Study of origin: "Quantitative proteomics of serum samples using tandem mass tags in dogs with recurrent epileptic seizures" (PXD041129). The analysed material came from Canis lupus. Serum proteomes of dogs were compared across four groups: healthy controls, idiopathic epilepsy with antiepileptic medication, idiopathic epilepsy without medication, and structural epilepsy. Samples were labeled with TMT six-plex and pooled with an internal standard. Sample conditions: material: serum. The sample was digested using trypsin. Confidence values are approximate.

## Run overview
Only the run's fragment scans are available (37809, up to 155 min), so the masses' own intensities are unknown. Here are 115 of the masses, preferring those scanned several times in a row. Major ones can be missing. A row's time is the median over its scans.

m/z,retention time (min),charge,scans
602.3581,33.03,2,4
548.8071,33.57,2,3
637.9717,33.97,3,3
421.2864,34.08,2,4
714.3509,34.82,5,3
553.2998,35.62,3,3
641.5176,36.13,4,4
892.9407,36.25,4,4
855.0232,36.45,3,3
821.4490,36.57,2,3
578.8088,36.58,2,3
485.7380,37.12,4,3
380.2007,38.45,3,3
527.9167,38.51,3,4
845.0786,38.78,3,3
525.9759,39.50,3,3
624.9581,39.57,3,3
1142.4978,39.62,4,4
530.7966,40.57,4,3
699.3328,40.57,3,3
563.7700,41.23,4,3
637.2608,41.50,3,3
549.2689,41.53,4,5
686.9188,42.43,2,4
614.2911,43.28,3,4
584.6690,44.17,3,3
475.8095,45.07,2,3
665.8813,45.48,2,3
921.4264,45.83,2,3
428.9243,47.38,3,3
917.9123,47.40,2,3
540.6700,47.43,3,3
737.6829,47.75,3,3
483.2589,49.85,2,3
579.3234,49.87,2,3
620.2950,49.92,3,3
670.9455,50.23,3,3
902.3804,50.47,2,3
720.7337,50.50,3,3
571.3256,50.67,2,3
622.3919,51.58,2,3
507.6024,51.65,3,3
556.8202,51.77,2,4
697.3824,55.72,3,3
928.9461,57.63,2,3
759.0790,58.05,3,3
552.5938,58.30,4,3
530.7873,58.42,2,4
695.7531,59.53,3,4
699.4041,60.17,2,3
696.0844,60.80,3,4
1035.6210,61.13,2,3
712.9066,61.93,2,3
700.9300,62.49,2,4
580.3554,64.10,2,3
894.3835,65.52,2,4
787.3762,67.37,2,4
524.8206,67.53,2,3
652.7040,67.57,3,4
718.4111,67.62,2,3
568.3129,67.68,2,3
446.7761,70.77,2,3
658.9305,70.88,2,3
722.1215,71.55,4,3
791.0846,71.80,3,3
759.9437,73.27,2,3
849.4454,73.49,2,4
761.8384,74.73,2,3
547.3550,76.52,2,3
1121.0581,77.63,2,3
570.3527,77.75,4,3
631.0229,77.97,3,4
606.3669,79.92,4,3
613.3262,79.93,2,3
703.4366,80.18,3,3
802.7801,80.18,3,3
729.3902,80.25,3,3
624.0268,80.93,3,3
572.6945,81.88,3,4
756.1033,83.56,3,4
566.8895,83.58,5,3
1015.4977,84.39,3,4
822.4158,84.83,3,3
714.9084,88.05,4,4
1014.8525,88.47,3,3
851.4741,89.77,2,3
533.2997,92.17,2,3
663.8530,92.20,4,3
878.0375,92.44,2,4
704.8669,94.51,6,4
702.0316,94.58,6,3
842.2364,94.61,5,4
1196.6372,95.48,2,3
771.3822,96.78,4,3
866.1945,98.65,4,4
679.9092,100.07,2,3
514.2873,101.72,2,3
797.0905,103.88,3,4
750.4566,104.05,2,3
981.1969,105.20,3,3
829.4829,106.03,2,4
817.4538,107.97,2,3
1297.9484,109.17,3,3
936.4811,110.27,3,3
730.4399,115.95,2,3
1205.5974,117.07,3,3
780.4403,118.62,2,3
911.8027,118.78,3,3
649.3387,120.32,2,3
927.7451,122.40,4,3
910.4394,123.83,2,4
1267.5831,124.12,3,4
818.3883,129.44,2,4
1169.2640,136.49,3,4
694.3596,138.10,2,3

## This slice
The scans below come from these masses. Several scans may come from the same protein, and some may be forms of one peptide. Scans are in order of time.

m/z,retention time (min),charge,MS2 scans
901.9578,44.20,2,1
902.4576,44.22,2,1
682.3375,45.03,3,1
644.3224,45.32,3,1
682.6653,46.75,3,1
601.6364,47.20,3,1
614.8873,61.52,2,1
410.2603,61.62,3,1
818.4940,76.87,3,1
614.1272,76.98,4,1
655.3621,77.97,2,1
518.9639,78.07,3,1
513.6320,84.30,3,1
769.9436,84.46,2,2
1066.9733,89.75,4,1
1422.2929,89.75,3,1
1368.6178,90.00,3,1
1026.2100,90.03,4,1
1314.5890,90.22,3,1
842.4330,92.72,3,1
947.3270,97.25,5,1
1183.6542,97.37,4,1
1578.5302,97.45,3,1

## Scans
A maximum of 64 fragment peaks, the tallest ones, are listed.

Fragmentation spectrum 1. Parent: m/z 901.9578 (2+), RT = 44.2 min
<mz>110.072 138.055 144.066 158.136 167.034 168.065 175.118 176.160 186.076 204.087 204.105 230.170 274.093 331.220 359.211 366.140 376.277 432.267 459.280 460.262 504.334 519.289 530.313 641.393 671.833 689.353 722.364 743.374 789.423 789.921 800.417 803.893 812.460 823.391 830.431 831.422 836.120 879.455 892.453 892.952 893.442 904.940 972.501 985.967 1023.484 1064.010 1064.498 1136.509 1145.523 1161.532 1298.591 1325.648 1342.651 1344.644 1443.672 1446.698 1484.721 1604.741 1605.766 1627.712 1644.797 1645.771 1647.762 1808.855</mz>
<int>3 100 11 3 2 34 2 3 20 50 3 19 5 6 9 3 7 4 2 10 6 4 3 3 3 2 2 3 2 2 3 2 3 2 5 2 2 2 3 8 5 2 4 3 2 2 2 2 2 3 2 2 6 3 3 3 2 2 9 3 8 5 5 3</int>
Possible identities: {"(+229.16)-ETPC(+57.02)IC(+57.02)GNHQK(+229.16) picked at isotope +1": 0.99}
Protein: Pregnancy zone protein-like (LOC611458, A0A8C0NZB9)
Fragment annotation: whole tag 230.170; b2 460.262; b1 359.211; parent-NH3^2 892.952; y1 376.277; y2 504.334; y9 1342.651; a1 331.220; b5 830.431; y6 972.501; a2 432.267; y9^2 671.833; parent-H2O^2 892.453; y3 641.393; y5 812.460; imm(H) 110.072; b8 1161.532; b9 1298.591; y9-NH3 1325.648; y10^2 722.364

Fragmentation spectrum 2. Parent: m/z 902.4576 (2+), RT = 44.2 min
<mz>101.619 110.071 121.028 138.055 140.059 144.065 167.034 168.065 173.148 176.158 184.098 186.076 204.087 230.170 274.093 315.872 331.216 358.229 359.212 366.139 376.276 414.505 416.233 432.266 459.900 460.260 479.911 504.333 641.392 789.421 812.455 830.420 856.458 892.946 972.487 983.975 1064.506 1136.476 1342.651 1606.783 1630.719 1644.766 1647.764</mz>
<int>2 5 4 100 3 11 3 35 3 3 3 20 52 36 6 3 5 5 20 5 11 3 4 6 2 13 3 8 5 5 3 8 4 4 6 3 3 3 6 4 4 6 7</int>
Possible identities: {"(+229.16)-ETPC(+57.02)IC(+57.02)GNHQK(+229.16) picked at isotope +2": 0.99}
Protein: Pregnancy zone protein-like (LOC611458, A0A8C0NZB9)
Fragment annotation: whole tag 230.170; b1 359.212; b2 460.260; y1 376.276; b5 830.420; y2 504.333; y6 972.487; y9 1342.651; a2 432.266; imm(H) 110.071; a1 331.216; y3 641.392; parent-NH3^2 892.946; y5 812.455

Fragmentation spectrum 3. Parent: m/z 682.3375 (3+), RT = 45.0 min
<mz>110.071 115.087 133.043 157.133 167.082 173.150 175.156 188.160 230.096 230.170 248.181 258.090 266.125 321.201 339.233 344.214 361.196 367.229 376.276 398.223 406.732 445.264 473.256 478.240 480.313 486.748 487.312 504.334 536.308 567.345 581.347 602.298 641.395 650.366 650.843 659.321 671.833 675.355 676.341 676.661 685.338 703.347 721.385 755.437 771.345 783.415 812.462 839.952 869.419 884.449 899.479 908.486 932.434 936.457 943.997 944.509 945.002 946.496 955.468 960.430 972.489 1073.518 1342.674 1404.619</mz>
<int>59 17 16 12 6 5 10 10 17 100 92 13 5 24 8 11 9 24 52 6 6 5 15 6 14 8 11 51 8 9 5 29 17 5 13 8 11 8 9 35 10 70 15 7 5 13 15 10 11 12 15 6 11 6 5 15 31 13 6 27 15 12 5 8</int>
Possible identities: {"(+229.16)-NEETPC(+57.02)IC(+57.02)GNHQK(+229.16)": 0.99}
Protein: Pregnancy zone protein-like (LOC611458, A0A8C0NZB9)
Fragment annotation: whole tag 230.170; b4 703.347; imm(H) 110.071; y1 376.276; y2 504.334; parent-NH3^3 676.661; b3 602.298; b6 960.430; y3^2 321.201; y3 641.395; int(PC(+57.02)-CO) 230.096; imm(C(cam)) 133.043; y6 972.489; y5 812.462; b2 473.256; int(PC(+57.02)) 258.090; b7 1073.518; y9^2 671.833; b1 344.214; y2-NH3 487.312; a6 932.434; b4-H2O 685.338; b10 1404.619; y6^2 486.748; a4 675.355; y4 755.437; y5^2 406.732; y6-NH3 955.468; y5-NH3^2 398.223; y6-NH3^2 478.240; a2 445.264; b11^2 771.345; int(HQ) 266.125

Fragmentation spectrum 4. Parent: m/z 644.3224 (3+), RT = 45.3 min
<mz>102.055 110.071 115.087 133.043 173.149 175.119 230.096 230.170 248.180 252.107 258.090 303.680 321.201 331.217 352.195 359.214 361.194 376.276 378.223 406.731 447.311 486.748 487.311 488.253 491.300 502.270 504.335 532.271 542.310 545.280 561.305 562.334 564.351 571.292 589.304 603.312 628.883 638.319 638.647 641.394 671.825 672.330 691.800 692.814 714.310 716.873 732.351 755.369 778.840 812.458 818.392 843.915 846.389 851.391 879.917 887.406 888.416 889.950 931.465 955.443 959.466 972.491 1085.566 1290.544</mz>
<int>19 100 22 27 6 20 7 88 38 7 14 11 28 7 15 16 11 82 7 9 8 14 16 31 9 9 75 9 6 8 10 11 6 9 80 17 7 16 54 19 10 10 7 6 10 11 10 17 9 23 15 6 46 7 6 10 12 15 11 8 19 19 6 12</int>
Compared with scan 3, the neutral mass is about 114.05 Da lighter. Shared peaks include that scan's y2, y3, y3^2, y5, y5^2, y6, y6^2 and y9^2. Moved by the same mass: scan 3's b2 to 359.214 (b1 here), b3 to 488.253 (b2 here), b4 to 589.304 (b3 here), b6 to 846.389 (b5 here), b7 to 959.466 (b6 here).
Possible identities: {"(+229.16)-EETPC(+57.02)IC(+57.02)GNHQK(+229.16)": 0.99}
Protein: Pregnancy zone protein-like (LOC611458, A0A8C0NZB9)
Fragment annotation: imm(H) 110.071; whole tag 230.170; y1 376.276; b3 589.304; y2 504.335; parent-NH3^3 638.647; b5 846.389; b2 488.253; y3^2 321.201; imm(C(cam)) 133.043; y5 812.458; imm(E) 102.055; y3 641.394; y6 972.491; b6 959.466; b1 359.214; parent-H2O^3 638.319; y2-NH3 487.311; a5 818.392; y6^2 486.748; int(PC(+57.02)) 258.090; a3 561.305; y9^2 iso1 672.330; b10^2 714.310; y9^2 671.825; y5^2 406.731; b3-H2O 571.292; a1 331.217; y4^2 378.223; int(PC(+57.02)-CO) 230.096; int(NH) 252.107; y7 1085.566

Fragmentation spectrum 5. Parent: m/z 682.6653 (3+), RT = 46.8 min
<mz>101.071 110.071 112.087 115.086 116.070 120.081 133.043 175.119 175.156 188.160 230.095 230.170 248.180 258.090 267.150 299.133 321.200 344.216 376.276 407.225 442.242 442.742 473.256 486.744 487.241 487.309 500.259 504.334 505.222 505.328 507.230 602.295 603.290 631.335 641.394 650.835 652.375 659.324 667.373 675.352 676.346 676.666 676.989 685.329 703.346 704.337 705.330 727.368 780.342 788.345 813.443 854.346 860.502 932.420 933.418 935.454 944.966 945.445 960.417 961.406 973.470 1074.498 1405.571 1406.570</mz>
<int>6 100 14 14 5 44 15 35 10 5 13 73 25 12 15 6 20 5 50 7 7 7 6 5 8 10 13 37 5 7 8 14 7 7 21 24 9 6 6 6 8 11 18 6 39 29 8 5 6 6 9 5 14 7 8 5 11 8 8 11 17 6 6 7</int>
Compared with scan 3, the neutral mass is about 0.98 Da heavier. The peaks in common include that scan's b2, b3, b4, b6, y1, y2, y3 and y3^2. Shifted by that mass, divided by the ion's charge: that scan's y5 to 813.443, y5^2 to 407.225, y6 to 973.470, y6^2 to 487.241.
Possible identities: {"(+229.16)-NEETPC(+57.02)IC(+57.02)GN(+0.98)HQK(+229.16)": 0.98}
Protein: Pregnancy zone protein-like (LOC611458, A0A8C0NZB9)
Fragment annotation: imm(H) 110.071; whole tag 230.170; y1 376.276; b4 703.346; y2 504.334; y3 641.394; y3^2 321.200; parent-NH3^3 676.989; y6 973.470; imm(C(cam)) 133.043; b3 602.295; int(PC(+57.02)-CO) 230.095; int(PC(+57.02)) 258.090; parent-H2O^3 676.666; y2-NH3 487.309; y5 813.443; b6 960.417; y6^2 487.241; y5^2 407.225; b2 473.256; imm(Q) 101.071; a4 675.352; b4-H2O 685.329; b1 344.216

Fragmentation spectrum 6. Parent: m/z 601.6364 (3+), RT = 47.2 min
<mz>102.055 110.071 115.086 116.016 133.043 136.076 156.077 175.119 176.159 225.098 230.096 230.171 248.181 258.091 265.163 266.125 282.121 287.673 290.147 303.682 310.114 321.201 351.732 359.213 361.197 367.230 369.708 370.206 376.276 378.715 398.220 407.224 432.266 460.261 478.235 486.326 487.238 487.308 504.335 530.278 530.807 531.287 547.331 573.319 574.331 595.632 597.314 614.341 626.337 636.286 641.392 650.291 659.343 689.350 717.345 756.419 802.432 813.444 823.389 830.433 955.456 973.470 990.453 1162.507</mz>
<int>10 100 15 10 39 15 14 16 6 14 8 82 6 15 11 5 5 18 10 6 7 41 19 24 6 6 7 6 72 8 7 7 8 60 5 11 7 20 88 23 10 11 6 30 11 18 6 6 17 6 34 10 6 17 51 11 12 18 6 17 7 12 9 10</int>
Relative to scan 5, this peptide measures about 243.09 Da lighter. Recurring here: that scan's y1, y2, y3, y3^2, y5, y5^2, y6 and y6^2. Moved by the same mass: that scan's b3 to 359.213 (b1 here), b4 to 460.261 (b2 here), b6 to 717.345 (b4 here).
Possible identities: {"(+229.16)-ETPC(+57.02)IC(+57.02)GN(+0.98)HQK(+229.16)": 0.99}
Protein: Pregnancy zone protein-like (LOC611458, A0A8C0NZB9)
Fragment annotation: imm(H) 110.071; y2 504.335; whole tag 230.171; y1 376.276; b2 460.261; b4 717.345; y3^2 321.201; imm(C(cam)) 133.043; y3 641.392; b1 359.213; y2-NH3 487.308; parent-H2O^3 595.632; y5 813.444; a4 689.350; b5 830.433; int(PC(+57.02)) 258.091; y6 973.470; a5 802.432; y2-H2O 486.326; y4 756.419; imm(E) 102.055; b8 1162.507; b9^2 650.291; b6 990.453; y4^2 378.715; a2 432.266; int(PC(+57.02)-CO) 230.096; y5^2 407.224; int(GN(+0.98)H) 310.114; y6^2 487.238; int(HQ) 266.125

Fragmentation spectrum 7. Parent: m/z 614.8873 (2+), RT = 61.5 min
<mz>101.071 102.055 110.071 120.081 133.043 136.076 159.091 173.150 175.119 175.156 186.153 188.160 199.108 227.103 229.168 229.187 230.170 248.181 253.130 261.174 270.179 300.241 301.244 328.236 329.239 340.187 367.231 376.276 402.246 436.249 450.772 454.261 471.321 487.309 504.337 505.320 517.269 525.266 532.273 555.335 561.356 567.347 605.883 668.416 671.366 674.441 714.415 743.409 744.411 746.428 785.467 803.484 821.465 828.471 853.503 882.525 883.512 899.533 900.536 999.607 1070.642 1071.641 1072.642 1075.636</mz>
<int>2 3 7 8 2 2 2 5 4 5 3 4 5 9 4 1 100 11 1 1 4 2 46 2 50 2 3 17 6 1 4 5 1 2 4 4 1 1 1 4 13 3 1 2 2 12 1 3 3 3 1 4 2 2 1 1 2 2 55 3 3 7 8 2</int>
Possible identities: {"(+229.16)-VPELGQK(+229.16)": 0.99}
Protein: Pregnancy zone protein-like (LOC611458, A0A8C0NZB9)
Fragment annotation: whole tag 230.170; y6 900.536; b1 329.239; a1 301.244; y1 376.276; y3 561.356; y4 674.441; int(PE) 227.103; y5^2 402.246; int(PE-CO) 199.108; y2 504.337; b3 555.335; y5 803.484; y6^2 450.772; imm(E) 102.055; int(PEL) 340.187; y2-NH3 487.309; b4 668.416; y6-NH3 883.512; imm(Q) 101.071; parent-H2O^2 605.883; y6-H2O 882.525; y5-H2O 785.467; b6 853.503; int(PELGQ) 525.266

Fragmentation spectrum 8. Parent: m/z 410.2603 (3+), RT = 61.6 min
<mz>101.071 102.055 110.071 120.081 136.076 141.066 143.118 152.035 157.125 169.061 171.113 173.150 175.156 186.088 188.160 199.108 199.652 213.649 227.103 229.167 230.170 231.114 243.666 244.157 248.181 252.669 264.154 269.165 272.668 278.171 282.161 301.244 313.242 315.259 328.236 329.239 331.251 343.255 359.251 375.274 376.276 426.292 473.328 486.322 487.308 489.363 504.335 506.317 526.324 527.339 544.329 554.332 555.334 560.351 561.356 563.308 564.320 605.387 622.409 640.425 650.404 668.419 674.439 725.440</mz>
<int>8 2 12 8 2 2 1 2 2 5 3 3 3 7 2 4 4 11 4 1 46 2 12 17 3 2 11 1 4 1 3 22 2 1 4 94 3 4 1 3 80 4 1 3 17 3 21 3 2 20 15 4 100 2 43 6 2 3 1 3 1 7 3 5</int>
Same neutral mass as scan 7, at another charge and at about the same time. Shared peaks include that scan's b1, b3, b4, y1, y2, y3 and y4.
Possible identities: {"(+229.16)-VPELGQK(+229.16)": 0.99}
Protein: Pregnancy zone protein-like (LOC611458, A0A8C0NZB9)
Fragment annotation: b3 555.334; b1 329.239; y1 376.276; whole tag 230.170; y3 561.356; a1 301.244; y2 504.335; a3 527.339; y2-NH3 487.308; y2-NH3^2 244.157; y3-NH3 544.329; imm(Q) 101.071; int(GQ) 186.088; b4 668.419; b5 725.440; b2 426.292; int(PE-CO) 199.108; int(PE) 227.103; y3-NH3^2 272.668; int(LG) 171.113; a4 640.425; y4 674.439; y2-H2O 486.322; y2^2 252.669; imm(E) 102.055; y1-NH3 359.251; int(LG-CO) 143.118; b4-H2O 650.404

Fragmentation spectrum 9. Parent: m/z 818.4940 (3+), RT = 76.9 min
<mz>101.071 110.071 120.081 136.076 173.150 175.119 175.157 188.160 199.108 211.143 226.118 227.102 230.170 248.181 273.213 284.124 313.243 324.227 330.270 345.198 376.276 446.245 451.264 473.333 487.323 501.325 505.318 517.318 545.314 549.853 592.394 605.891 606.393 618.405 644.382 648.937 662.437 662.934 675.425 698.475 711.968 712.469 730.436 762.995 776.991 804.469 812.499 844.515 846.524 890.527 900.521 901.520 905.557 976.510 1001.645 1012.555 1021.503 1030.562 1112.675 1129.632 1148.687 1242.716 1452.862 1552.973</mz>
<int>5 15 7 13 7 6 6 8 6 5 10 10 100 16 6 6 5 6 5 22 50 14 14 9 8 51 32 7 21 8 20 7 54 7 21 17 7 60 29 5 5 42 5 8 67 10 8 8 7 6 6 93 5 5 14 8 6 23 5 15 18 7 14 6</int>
Possible identities: {"(+229.16)-DTVVK(+229.16)PLLVEPEGIEK(+229.16)": 0.90}
Protein: Pregnancy zone protein-like (LOC611458, A0A8C0NZB9)
Fragment annotation: whole tag 230.170; y6 901.520; b10^2 776.991; b8^2 662.934; b7^2 606.393; b5^2 501.325; y1 376.276; b9^2 712.469; y2 505.318; y4 675.425; y7 1030.562; b1 345.198; b4 644.382; b3 545.314; y8 1129.632; y11 1452.862; y6^2 451.264; b2 446.245; b5 1001.645; y5 804.469; int(EP) 227.102; parent-H2O^3 812.499; y7-H2O 1012.555; b6^2 549.853; a3 517.318; y3 618.405; y9 1242.716; b10 1552.973; int(PEG) 284.124; int(PLL) 324.227; int(EP-CO) 199.108; int(PL) 211.143; y12^2 905.557

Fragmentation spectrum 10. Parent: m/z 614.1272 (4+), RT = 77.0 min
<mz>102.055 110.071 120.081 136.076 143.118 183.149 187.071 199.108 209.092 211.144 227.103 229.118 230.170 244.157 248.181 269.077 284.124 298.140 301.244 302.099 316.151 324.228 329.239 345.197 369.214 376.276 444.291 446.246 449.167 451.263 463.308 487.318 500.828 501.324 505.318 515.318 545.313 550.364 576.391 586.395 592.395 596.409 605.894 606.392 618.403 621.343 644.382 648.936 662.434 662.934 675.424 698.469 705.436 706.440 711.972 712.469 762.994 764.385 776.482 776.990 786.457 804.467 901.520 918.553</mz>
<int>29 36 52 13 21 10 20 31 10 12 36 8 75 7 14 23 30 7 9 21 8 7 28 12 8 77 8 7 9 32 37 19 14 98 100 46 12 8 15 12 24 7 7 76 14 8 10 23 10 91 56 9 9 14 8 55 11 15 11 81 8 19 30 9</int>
Same neutral mass as scan 9, at another charge and at about the same time. Shared peaks include that scan's b10^2, y1, y2, y3, y4, y5, y6 and y6^2.
Possible identities: {"(+229.16)-DTVVK(+229.16)PLLVEPEGIEK(+229.16)": 0.99}
Protein: Pregnancy zone protein-like (LOC611458, A0A8C0NZB9)
Fragment annotation: y2 505.318; b5^2 501.324; b8^2 662.934; b10^2 776.990; y1 376.276; b7^2 606.392; whole tag 230.170; y4 675.424; b9^2 712.469; int(EP) 227.103; y6^2 451.263; int(EP-CO) 199.108; int(PEG) 284.124; y6 901.520; imm(E) 102.055; int(EG) 187.071; y5 804.467; y3 618.403; int(PL) 211.144; b3 545.313; b1 345.197; int(EP-H2O) 209.092; int(PL-CO) 183.149; b4 644.382; b13^2 918.553; int(VE) 229.118; y5-H2O 786.457; b2 446.246; int(PLL) 324.228; y2-H2O^2 244.157

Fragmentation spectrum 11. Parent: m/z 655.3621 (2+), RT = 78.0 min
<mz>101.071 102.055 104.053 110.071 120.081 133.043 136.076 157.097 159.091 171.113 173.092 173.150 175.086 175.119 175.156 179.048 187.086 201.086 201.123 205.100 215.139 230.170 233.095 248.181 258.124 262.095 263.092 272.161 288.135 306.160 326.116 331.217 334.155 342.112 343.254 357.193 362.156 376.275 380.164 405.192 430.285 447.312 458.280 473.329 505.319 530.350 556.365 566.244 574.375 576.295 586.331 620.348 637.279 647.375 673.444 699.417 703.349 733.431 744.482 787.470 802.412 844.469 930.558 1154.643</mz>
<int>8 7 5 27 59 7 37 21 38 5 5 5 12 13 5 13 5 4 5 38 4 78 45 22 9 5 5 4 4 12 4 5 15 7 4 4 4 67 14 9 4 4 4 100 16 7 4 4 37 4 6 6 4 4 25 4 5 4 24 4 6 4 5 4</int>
Possible identities: {"TMFWAVTPK(+229.16)": 0.99}
Protein: Pregnancy zone protein-like (LOC611458, A0A8C0NZB9)
Fragment annotation: y2 473.329; whole tag 230.170; y1 376.275; imm(F) 120.081; b2 233.095; imm(W) 159.091; a2 205.100; y3 574.375; y4 673.444; y5 744.482; int(FW) 334.155; b3 380.164; int(FW-CO) 306.160; int(WA) 258.124; int(FWA) 405.192; int(VT) 201.123; int(AV) 171.113; y6 930.558; imm(M) 104.053; b3-H2O 362.156; int(WAV) 357.193; b5 637.279; y3-H2O 556.365; b4 566.244; int(AVT) 272.161

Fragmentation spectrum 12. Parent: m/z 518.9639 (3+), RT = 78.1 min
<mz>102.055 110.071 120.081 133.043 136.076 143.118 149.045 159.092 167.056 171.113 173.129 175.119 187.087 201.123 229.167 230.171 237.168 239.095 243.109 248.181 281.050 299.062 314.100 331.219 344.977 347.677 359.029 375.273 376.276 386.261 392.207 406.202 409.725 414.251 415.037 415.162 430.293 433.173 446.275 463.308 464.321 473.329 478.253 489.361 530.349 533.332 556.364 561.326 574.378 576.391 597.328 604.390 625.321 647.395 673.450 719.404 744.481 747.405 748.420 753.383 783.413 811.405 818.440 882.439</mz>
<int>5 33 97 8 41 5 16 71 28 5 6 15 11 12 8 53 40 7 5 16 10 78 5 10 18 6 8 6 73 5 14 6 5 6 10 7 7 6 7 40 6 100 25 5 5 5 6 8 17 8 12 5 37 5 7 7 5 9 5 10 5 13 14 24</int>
Against scan 11, this peptide measures about 245.16 Da heavier. Shared peaks include that scan's y1, y2, y3, y4 and y5. Shifted by that mass: scan 11's b2 to 478.253, b3 to 625.321, b4 to 811.405, b5 to 882.439.
Possible identities: {"(+229.16)-TM(+15.99)FWAVTPK(+229.16)": 0.99}
Protein: Pregnancy zone protein-like (LOC611458, A0A8C0NZB9)
Fragment annotation: y2 473.329; imm(F) 120.081; y1 376.276; imm(W) 159.092; whole tag 230.171; y2^2 237.168; b3 625.321; b2 478.253; b5 882.439; y3 574.378; b5-CH4SO 818.440; b4 811.405; int(VT) 201.123; a3 597.328; b1 331.219; b4-CH4SO 747.405; b3-CH4SO 561.326; y4 673.450; int(VT-CO) 173.129; y3-H2O 556.364; int(AV) 171.113; y5 744.481; int(AV-CO) 143.118

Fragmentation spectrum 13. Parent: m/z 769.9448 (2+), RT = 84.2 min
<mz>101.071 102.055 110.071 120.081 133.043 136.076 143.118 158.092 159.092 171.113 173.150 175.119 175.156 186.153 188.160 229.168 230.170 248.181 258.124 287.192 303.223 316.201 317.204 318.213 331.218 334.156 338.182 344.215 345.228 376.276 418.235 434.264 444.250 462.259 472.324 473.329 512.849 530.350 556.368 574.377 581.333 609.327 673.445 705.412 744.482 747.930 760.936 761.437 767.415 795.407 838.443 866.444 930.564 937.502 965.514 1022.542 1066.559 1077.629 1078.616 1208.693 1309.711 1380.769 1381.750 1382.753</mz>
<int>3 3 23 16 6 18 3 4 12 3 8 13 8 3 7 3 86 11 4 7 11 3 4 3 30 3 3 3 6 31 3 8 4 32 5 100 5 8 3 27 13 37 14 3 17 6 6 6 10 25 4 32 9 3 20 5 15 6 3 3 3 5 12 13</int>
Relative to scan 11, the neutral mass is about 229.17 Da heavier. Shared peaks include scan 11's y1, y2, y3, y4, y5 and y6. Shifted by that mass: that scan's b2 to 462.259, b3 to 609.327, b4 to 795.407, b5 to 866.444.
Possible identities: {"(+229.16)-TMFWAVTPK(+229.16)": 0.99}
Protein: Pregnancy zone protein-like (LOC611458, A0A8C0NZB9)
Fragment annotation: y2 473.329; whole tag 230.170; b3 609.327; b5 866.444; b2 462.259; y1 376.276; b1 331.218; y3 574.377; b4 795.407; b6 965.514; y5 744.482; imm(F) 120.081; b7 1066.559; y4 673.445; a3 581.333; imm(W) 159.092; a1 303.223; a4 767.415; y6 930.564; a2 434.264; parent-NH3^2 761.437; y7 1077.629; parent-H2O^2 760.936; b2-H2O 444.250; int(WA) 258.124; int(AV) 171.113; int(AV-CO) 143.118; int(FW) 334.156; y3-H2O 556.368

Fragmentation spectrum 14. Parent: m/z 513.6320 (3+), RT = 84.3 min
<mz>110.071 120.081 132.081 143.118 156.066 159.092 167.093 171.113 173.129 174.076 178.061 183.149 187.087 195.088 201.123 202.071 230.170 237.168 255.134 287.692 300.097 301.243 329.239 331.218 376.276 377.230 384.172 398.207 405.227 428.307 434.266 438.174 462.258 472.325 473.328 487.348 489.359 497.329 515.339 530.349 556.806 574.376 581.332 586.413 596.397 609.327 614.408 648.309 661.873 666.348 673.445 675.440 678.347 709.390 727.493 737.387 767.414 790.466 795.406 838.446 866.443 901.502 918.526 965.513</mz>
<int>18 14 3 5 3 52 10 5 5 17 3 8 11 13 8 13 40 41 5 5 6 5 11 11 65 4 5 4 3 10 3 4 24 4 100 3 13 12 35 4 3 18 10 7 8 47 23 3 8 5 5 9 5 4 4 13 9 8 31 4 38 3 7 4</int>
Same neutral mass as scan 13, in a different charge state and at about the same time. Recurring here: that scan's b3, b4, b5, b6, y1, y2, y3 and y4.
Possible identities: {"(+229.16)-TMFWAVTPK(+229.16)": 0.99}
Protein: Pregnancy zone protein-like (LOC611458, A0A8C0NZB9)
Fragment annotation: y2 473.328; y1 376.276; imm(W) 159.092; b3 609.327; y2^2 237.168; whole tag 230.170; b5 866.443; b4 795.406; b2 462.258; y3 574.376; imm(F) 120.081; b1 331.218; a3 581.332; a4 767.414; int(VT) 201.123; y3^2 287.692; y4 673.445; int(AV-CO) 143.118; int(VT-CO) 173.129; int(AV) 171.113; b6 965.513; a5 838.446; a2 434.266
Another precursor seems to contribute: (+229.16)-VVSVLPIGHQDWLK(+229.16)/4 at m/z 513.06, with b2 428.307; y2 489.359; b3 515.339; b4 614.408; y3 675.440; b5 727.493; y4 790.466; y5 918.526

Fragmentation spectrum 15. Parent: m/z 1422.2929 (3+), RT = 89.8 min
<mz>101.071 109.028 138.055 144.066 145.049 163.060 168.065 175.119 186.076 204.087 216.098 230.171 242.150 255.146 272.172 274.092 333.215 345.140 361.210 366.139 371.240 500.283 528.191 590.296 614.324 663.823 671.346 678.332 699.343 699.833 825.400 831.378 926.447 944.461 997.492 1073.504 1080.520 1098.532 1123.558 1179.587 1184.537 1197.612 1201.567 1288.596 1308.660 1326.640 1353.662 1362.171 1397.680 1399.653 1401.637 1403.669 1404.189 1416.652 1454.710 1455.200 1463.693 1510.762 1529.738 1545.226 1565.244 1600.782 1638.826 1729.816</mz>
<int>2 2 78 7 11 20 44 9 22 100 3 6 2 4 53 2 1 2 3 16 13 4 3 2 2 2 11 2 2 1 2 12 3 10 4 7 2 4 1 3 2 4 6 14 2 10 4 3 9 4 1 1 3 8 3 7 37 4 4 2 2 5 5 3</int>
Possible identities: {"(+229.16)-MN(+1540.53)FTATVEALQSQELC(+57.02)GNEVPR picked at isotope +1": 0.90}
Protein: Pregnancy zone protein-like (LOC611458, A0A8C0NZB9)
Fragment annotation: HexNAc oxonium 204.087; HexNAc fragment oxonium 138.055; y2 272.172; HexNAc-2H2O oxonium 168.065; HexNAc-H2O oxonium 186.076; HexHexNAc oxonium 366.139; y11 1288.596; y3 371.240; y7 831.378; y6 671.346; y8 944.461; y1 175.119; y12 1416.652; y9 1073.504; HexNAc fragment oxonium 144.066; whole tag 230.171; y10 1201.567; y14 1600.782; y13 1529.738; y2-NH3 255.146; y4 500.283; Y0^2 1362.171; b1 361.210; y15 1729.816; Hex2HexNAc oxonium 528.191; y8-H2O 926.447; int(QS) 216.098; Y2^2 1565.244; y5 614.324; y10-NH3 1184.537; imm(Q) 101.071; int(SQE) 345.140; int(LQ) 242.150; a1 333.215; b8 1123.558

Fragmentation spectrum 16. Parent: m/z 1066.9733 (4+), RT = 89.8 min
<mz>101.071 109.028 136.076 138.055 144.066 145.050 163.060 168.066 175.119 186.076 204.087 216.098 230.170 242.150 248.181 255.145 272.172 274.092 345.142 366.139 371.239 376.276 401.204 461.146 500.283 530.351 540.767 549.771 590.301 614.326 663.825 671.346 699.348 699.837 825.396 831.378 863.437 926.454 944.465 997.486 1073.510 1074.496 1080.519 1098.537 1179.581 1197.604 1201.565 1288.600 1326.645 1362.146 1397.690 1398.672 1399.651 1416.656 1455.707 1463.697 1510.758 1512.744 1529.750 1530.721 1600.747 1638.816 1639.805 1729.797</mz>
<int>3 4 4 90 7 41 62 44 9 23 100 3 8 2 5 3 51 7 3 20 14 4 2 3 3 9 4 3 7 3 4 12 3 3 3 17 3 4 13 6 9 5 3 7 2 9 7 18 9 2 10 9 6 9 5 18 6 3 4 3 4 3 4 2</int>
Possible identities: no peptide assigned

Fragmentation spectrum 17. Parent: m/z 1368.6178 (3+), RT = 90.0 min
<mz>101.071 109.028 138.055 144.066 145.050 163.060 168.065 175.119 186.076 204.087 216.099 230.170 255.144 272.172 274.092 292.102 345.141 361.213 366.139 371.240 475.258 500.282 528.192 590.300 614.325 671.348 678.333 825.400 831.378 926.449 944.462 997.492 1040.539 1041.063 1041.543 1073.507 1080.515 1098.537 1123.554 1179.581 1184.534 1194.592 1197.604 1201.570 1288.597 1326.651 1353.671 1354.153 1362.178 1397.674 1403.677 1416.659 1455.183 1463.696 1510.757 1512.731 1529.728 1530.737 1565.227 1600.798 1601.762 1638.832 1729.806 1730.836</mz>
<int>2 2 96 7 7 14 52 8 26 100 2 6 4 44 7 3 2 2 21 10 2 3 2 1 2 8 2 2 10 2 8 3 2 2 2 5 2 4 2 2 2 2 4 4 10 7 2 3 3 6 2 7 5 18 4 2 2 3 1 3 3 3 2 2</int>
Possible identities: {"(+229.16)-MNFTATVEALQSQELC(+57.02)GNEVPR plus an N-glycan near 1378 Da; its composition is open, taking the precursor as the M+2 isotope peak": 0.90}
Protein: Pregnancy zone protein-like (LOC611458, A0A8C0NZB9)
Fragment annotation: HexNAc oxonium 204.087; HexNAc fragment oxonium 138.055; HexNAc-2H2O oxonium 168.065; y2 272.172; HexNAc-H2O oxonium 186.076; HexHexNAc oxonium 366.139; Y1^2 1463.696; y11 1288.597; y3 371.240; y7 831.378; y1 175.119; y6 671.348; y8 944.462; HexNAc fragment oxonium 144.066; y12 1416.659; whole tag 230.170; y9 1073.507; y2-NH3 255.144; y10 1201.570; y14 1600.798; Y0^2 1362.178; y13 iso1 1530.737; y4 500.282; y13 1529.728; y8-H2O 926.449; y15 1729.806; b2 475.258; Hex2HexNAc oxonium 528.192; b1 361.213; int(QS) 216.099; int(SQE) 345.141; y13-NH3 1512.731; imm(Q) 101.071; b9 1194.592; y10-NH3 1184.534; y5 614.325; b8 1123.554; Y2^2 1565.227

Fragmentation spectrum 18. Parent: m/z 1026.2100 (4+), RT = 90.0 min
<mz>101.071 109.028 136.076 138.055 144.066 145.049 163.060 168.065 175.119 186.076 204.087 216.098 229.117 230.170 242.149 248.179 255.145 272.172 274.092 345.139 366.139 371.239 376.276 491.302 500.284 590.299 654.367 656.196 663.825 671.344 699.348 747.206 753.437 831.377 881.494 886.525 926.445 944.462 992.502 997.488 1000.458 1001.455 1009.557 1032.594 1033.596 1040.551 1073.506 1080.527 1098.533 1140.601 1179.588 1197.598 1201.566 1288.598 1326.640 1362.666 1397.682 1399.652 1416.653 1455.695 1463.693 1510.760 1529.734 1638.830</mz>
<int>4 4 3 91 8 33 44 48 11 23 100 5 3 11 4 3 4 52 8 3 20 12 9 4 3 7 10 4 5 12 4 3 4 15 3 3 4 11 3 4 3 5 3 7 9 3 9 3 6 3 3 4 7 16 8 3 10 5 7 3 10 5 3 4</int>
Possible identities: no peptide assigned

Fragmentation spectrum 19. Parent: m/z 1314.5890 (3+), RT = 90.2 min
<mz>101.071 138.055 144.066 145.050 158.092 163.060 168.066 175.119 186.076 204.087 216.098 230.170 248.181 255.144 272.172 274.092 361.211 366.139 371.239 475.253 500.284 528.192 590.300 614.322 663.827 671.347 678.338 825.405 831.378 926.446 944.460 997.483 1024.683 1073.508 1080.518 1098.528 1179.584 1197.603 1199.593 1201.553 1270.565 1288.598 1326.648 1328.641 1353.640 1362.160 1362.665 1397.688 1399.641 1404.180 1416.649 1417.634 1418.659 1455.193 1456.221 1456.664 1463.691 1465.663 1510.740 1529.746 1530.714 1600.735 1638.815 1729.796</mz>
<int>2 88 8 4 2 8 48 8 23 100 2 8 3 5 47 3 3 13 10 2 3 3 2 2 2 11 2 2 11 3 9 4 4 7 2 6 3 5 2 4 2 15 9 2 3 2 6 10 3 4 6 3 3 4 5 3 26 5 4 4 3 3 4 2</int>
Possible identities: {"(+229.16)-MNFTATVEALQSQELC(+57.02)GNEVPR, glycosylated (about 1216 Da of glycan, composition uncertain), taking the precursor as the M+2 isotope peak": 0.90}
Protein: Pregnancy zone protein-like (LOC611458, A0A8C0NZB9)
Fragment annotation: HexNAc oxonium 204.087; HexNAc fragment oxonium 138.055; HexNAc-2H2O oxonium 168.066; y2 272.172; Y1^2 1463.691; HexNAc-H2O oxonium 186.076; y11 1288.598; HexHexNAc oxonium 366.139; y7 831.378; y6 671.347; y3 371.239; y8 944.460; y1 175.119; whole tag 230.170; HexNAc fragment oxonium 144.066; y9 1073.508; y12 1416.649; Y0^2 iso1 1362.665; y2-NH3 255.144; y13 1529.746; y10 1201.553; y12-NH3 1399.641; Hex2HexNAc oxonium 528.192; b1 361.211; y8-H2O 926.446; y4 500.284; Y0^2 1362.160; y15 1729.796; y5 614.322; int(QS) 216.098; b2 475.253; y1-NH3 158.092; imm(Q) 101.071

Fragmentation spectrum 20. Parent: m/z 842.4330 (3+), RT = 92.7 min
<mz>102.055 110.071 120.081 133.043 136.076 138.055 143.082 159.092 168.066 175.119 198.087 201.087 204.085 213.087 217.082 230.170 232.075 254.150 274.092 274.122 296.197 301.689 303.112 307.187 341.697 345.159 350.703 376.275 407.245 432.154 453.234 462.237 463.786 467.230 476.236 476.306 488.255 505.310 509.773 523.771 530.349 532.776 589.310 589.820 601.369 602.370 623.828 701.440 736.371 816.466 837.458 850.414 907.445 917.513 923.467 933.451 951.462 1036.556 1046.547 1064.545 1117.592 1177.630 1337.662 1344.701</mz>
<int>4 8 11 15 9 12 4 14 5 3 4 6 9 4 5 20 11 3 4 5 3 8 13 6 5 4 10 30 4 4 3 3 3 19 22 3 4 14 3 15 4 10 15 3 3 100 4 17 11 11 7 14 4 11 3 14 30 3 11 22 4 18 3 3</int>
Possible identities: {"(+229.16)-EETFNTLLC(+57.02)AAETDVPEK(+229.16)": 0.99}
Protein: Pregnancy zone protein-like (LOC611458, A0A8C0NZB9)
Fragment annotation: y3 602.370; b6 951.462; y1 376.275; b7 1064.545; whole tag 230.170; b8 1177.630; y4 701.440; imm(C(cam)) 133.043; b5 850.414; b6-H2O 933.451; int(C(+57.02)AA) 303.112; b4 736.371; y7 1046.547; imm(F) 120.081; y5 816.466; y6 917.513; int(C(+57.02)A) 232.075; y3^2 301.689; int(AE) 201.087; int(TD) 217.082; int(LC(+57.02)) 274.122; y8 1117.592; int(LC(+57.02)A) 345.159; b2 488.255; imm(E) 102.055; int(AA) 143.082; int(C(+57.02)AAE) 432.154; b9 1337.662; a6 923.467; a7 1036.556

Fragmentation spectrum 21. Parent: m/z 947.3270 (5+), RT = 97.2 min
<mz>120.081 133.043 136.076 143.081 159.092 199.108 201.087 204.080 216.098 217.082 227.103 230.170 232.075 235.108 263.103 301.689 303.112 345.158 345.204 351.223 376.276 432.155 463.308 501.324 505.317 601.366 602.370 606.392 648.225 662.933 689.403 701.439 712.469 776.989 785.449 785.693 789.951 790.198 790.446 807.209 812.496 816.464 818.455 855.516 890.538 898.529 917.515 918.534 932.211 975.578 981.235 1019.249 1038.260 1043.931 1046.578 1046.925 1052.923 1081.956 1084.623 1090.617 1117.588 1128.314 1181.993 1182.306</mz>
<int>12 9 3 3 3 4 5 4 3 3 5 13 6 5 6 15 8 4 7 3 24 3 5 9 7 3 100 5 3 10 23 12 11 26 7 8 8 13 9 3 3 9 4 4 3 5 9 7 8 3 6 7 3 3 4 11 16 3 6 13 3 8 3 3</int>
Possible identities: {"(+229.16)-DTVVK(+229.16)PLLVEPEGIEK(+229.16)EETFNTLLC(+57.02)AAETDVPEK(+229.16) picked at isotope +2": 0.95}
Protein: Pregnancy zone protein-like (LOC611458, A0A8C0NZB9)
Fragment annotation: y3 602.370; b10^2 776.989; y1 376.276; b22^3 1052.923; y3^2 301.689; whole tag 230.170; b23^3 1090.617; imm(F) 120.081; y4 701.439; b9^2 712.469; b8^2 662.933; y6 917.515; y5 816.464; imm(C(cam)) 133.043; b5^2 501.324; b24^3 1128.314; int(C(+57.02)AA) 303.112; b19^3 932.211; y2 505.317; b21^3 1019.249; int(C(+57.02)A) 232.075; b20^3 981.235; b18^3 898.529; int(AE) 201.087; b7^2 606.392; int(EP) 227.103; int(C(+57.02)A-CO) 204.080; int(EP-CO) 199.108; int(LC(+57.02)A) 345.158; b17^3 855.516; b16^3 812.496; int(NT) 216.098; int(AA) 143.081; int(TD) 217.082; int(C(+57.02)AAE) 432.155; y4^2 351.223; y8 1117.588

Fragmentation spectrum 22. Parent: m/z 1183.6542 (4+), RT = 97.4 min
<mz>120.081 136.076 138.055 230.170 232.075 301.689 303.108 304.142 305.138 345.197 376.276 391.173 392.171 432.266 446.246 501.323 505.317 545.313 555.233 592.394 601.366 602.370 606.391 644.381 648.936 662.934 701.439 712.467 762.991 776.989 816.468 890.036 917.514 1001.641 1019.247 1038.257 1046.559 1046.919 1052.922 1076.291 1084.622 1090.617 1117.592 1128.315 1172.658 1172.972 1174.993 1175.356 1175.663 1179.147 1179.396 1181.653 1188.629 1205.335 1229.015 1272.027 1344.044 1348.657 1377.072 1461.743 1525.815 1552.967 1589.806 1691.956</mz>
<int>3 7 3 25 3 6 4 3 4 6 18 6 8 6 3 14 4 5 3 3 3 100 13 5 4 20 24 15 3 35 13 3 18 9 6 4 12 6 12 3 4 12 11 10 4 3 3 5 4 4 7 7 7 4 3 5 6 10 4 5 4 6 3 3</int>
Possible identities: {"(+229.16)-DTVVK(+229.16)PLLVEPEGIEK(+229.16)EETFNTLLC(+57.02)AAETDVPEK(+229.16) picked at isotope +1": 0.98}
Protein: Pregnancy zone protein-like (LOC611458, A0A8C0NZB9)
Fragment annotation: y3 602.370; b10^2 776.989; whole tag 230.170; y4 701.439; b8^2 662.934; y6 917.514; y1 376.276; b9^2 712.467; b5^2 501.323; b7^2 606.391; y5 816.468; b23^3 1090.617; y7 1046.559; b22^3 1052.922; y8 1117.592; b24^3 1128.315; y10 1348.657; b5 1001.641; y9 1188.629; b25^3 1181.653; parent-NH3^4 iso1 1179.396; y3^2 301.689; b1 345.197; b21^3 1019.247; b30^3 1344.044; b10 1552.967; b4 644.381; y11 1461.743; b28^3 1272.027; b3 545.313; parent-NH3^4 1179.147; b31^3 1377.072; b26^3 1205.335; y2 505.317; b27^3 1229.015; int(C(+57.02)A) 232.075; b24^2 1691.956; y24^2 1589.806; b12^2 890.036; b2 446.246; imm(F) 120.081

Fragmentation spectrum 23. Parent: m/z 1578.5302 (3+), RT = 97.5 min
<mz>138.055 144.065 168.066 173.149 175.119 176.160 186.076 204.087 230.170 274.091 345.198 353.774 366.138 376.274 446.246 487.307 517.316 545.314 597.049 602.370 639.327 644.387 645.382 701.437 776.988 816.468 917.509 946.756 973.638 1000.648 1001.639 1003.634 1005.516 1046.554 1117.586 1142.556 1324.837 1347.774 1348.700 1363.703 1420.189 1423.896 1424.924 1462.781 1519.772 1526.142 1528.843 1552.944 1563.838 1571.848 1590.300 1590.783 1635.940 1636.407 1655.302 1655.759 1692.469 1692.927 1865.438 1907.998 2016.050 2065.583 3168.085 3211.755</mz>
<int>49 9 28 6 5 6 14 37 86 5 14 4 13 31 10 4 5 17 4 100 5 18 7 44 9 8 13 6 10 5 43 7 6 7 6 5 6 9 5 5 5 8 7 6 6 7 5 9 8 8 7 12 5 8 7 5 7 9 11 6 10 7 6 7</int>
Possible identities: {"(+229.16)-DTVVK(+229.16)PLLVEPEGIEK(+229.16)EETFN(+0.98)TLLC(+57.02)AAETDVPEK(+229.16) picked at isotope +2": 0.90}
Protein: Pregnancy zone protein-like (LOC611458, A0A8C0NZB9)
Fragment annotation: y3 602.370; whole tag 230.170; y4 701.437; b5 1001.639; y1 376.274; b4 644.387; b3 545.314; b1 345.198; y6 917.509; b30^2 2016.050; b2 446.246; a5 973.638; b10^2 776.988; b10 1552.944; y5 816.468; parent-H2O^3 1571.848; b31^2 2065.583; y24^2 1590.300; b24^2 1692.469; y7 1046.554; b28^2 1907.998; b8 1324.837; y8 1117.586; b21^2 1528.843; a3 517.316; b23^2 1635.940; y2-H2O 487.307

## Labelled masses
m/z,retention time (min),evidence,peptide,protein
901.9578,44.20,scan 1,(+229.16)-ETPC(+57.02)IC(+57.02)GNHQK(+229.16) picked at isotope +1,Pregnancy zone protein-like (A0A8C0NZB9)
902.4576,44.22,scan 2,(+229.16)-ETPC(+57.02)IC(+57.02)GNHQK(+229.16) picked at isotope +2,Pregnancy zone protein-like (A0A8C0NZB9)
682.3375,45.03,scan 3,(+229.16)-NEETPC(+57.02)IC(+57.02)GNHQK(+229.16),Pregnancy zone protein-like (A0A8C0NZB9)
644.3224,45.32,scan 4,(+229.16)-EETPC(+57.02)IC(+57.02)GNHQK(+229.16),Pregnancy zone protein-like (A0A8C0NZB9)
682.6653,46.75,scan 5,(+229.16)-NEETPC(+57.02)IC(+57.02)GN(+0.98)HQK(+229.16),Pregnancy zone protein-like (A0A8C0NZB9)
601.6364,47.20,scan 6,(+229.16)-ETPC(+57.02)IC(+57.02)GN(+0.98)HQK(+229.16),Pregnancy zone protein-like (A0A8C0NZB9)
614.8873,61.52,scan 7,(+229.16)-VPELGQK(+229.16),Pregnancy zone protein-like (A0A8C0NZB9)
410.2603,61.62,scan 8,(+229.16)-VPELGQK(+229.16),Pregnancy zone protein-like (A0A8C0NZB9)
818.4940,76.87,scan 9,(+229.16)-DTVVK(+229.16)PLLVEPEGIEK(+229.16),Pregnancy zone protein-like (A0A8C0NZB9)
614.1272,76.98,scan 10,(+229.16)-DTVVK(+229.16)PLLVEPEGIEK(+229.16),Pregnancy zone protein-like (A0A8C0NZB9)
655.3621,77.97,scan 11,TMFWAVTPK(+229.16),Pregnancy zone protein-like (A0A8C0NZB9)
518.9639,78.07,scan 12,(+229.16)-TM(+15.99)FWAVTPK(+229.16),Pregnancy zone protein-like (A0A8C0NZB9)
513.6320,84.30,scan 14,(+229.16)-TMFWAVTPK(+229.16),Pregnancy zone protein-like (A0A8C0NZB9)
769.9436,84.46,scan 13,(+229.16)-TMFWAVTPK(+229.16),Pregnancy zone protein-like (A0A8C0NZB9)
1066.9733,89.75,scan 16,unknown,-
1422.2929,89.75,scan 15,(+229.16)-MN(+1540.53)FTATVEALQSQELC(+57.02)GNEVPR picked at isotope +1,Pregnancy zone protein-like (A0A8C0NZB9)
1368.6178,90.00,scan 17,"(+229.16)-MNFTATVEALQSQELC(+57.02)GNEVPR carrying about 1378 Da of N-glycan of unsettled composition, taking the precursor as the M+2 isotope peak",Pregnancy zone protein-like (A0A8C0NZB9)
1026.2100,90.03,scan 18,unknown,-
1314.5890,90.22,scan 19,"(+229.16)-MNFTATVEALQSQELC(+57.02)GNEVPR plus an N-glycan near 1216 Da; its composition is open, taking the precursor as the M+2 isotope peak",Pregnancy zone protein-like (A0A8C0NZB9)
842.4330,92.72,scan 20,(+229.16)-EETFNTLLC(+57.02)AAETDVPEK(+229.16),Pregnancy zone protein-like (A0A8C0NZB9)
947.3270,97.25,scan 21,(+229.16)-DTVVK(+229.16)PLLVEPEGIEK(+229.16)EETFNTLLC(+57.02)AAETDVPEK(+229.16) picked at isotope +2,Pregnancy zone protein-like (A0A8C0NZB9)
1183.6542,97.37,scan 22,(+229.16)-DTVVK(+229.16)PLLVEPEGIEK(+229.16)EETFNTLLC(+57.02)AAETDVPEK(+229.16) picked at isotope +1,Pregnancy zone protein-like (A0A8C0NZB9)
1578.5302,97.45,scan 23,(+229.16)-DTVVK(+229.16)PLLVEPEGIEK(+229.16)EETFN(+0.98)TLLC(+57.02)AAETDVPEK(+229.16) picked at isotope +2,Pregnancy zone protein-like (A0A8C0NZB9)

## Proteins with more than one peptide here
- Scans 1, 2, 3, 4, 5, 6, 7, 8, 9, 10, 11, 12, 13, 14, 15, 17, 19, 20, 21, 22 and 23: 9 peptides of Pregnancy zone protein-like (LOC611458, A0A8C0NZB9). These scans cover residues 845-866 and 871-933 of its 1478 residues.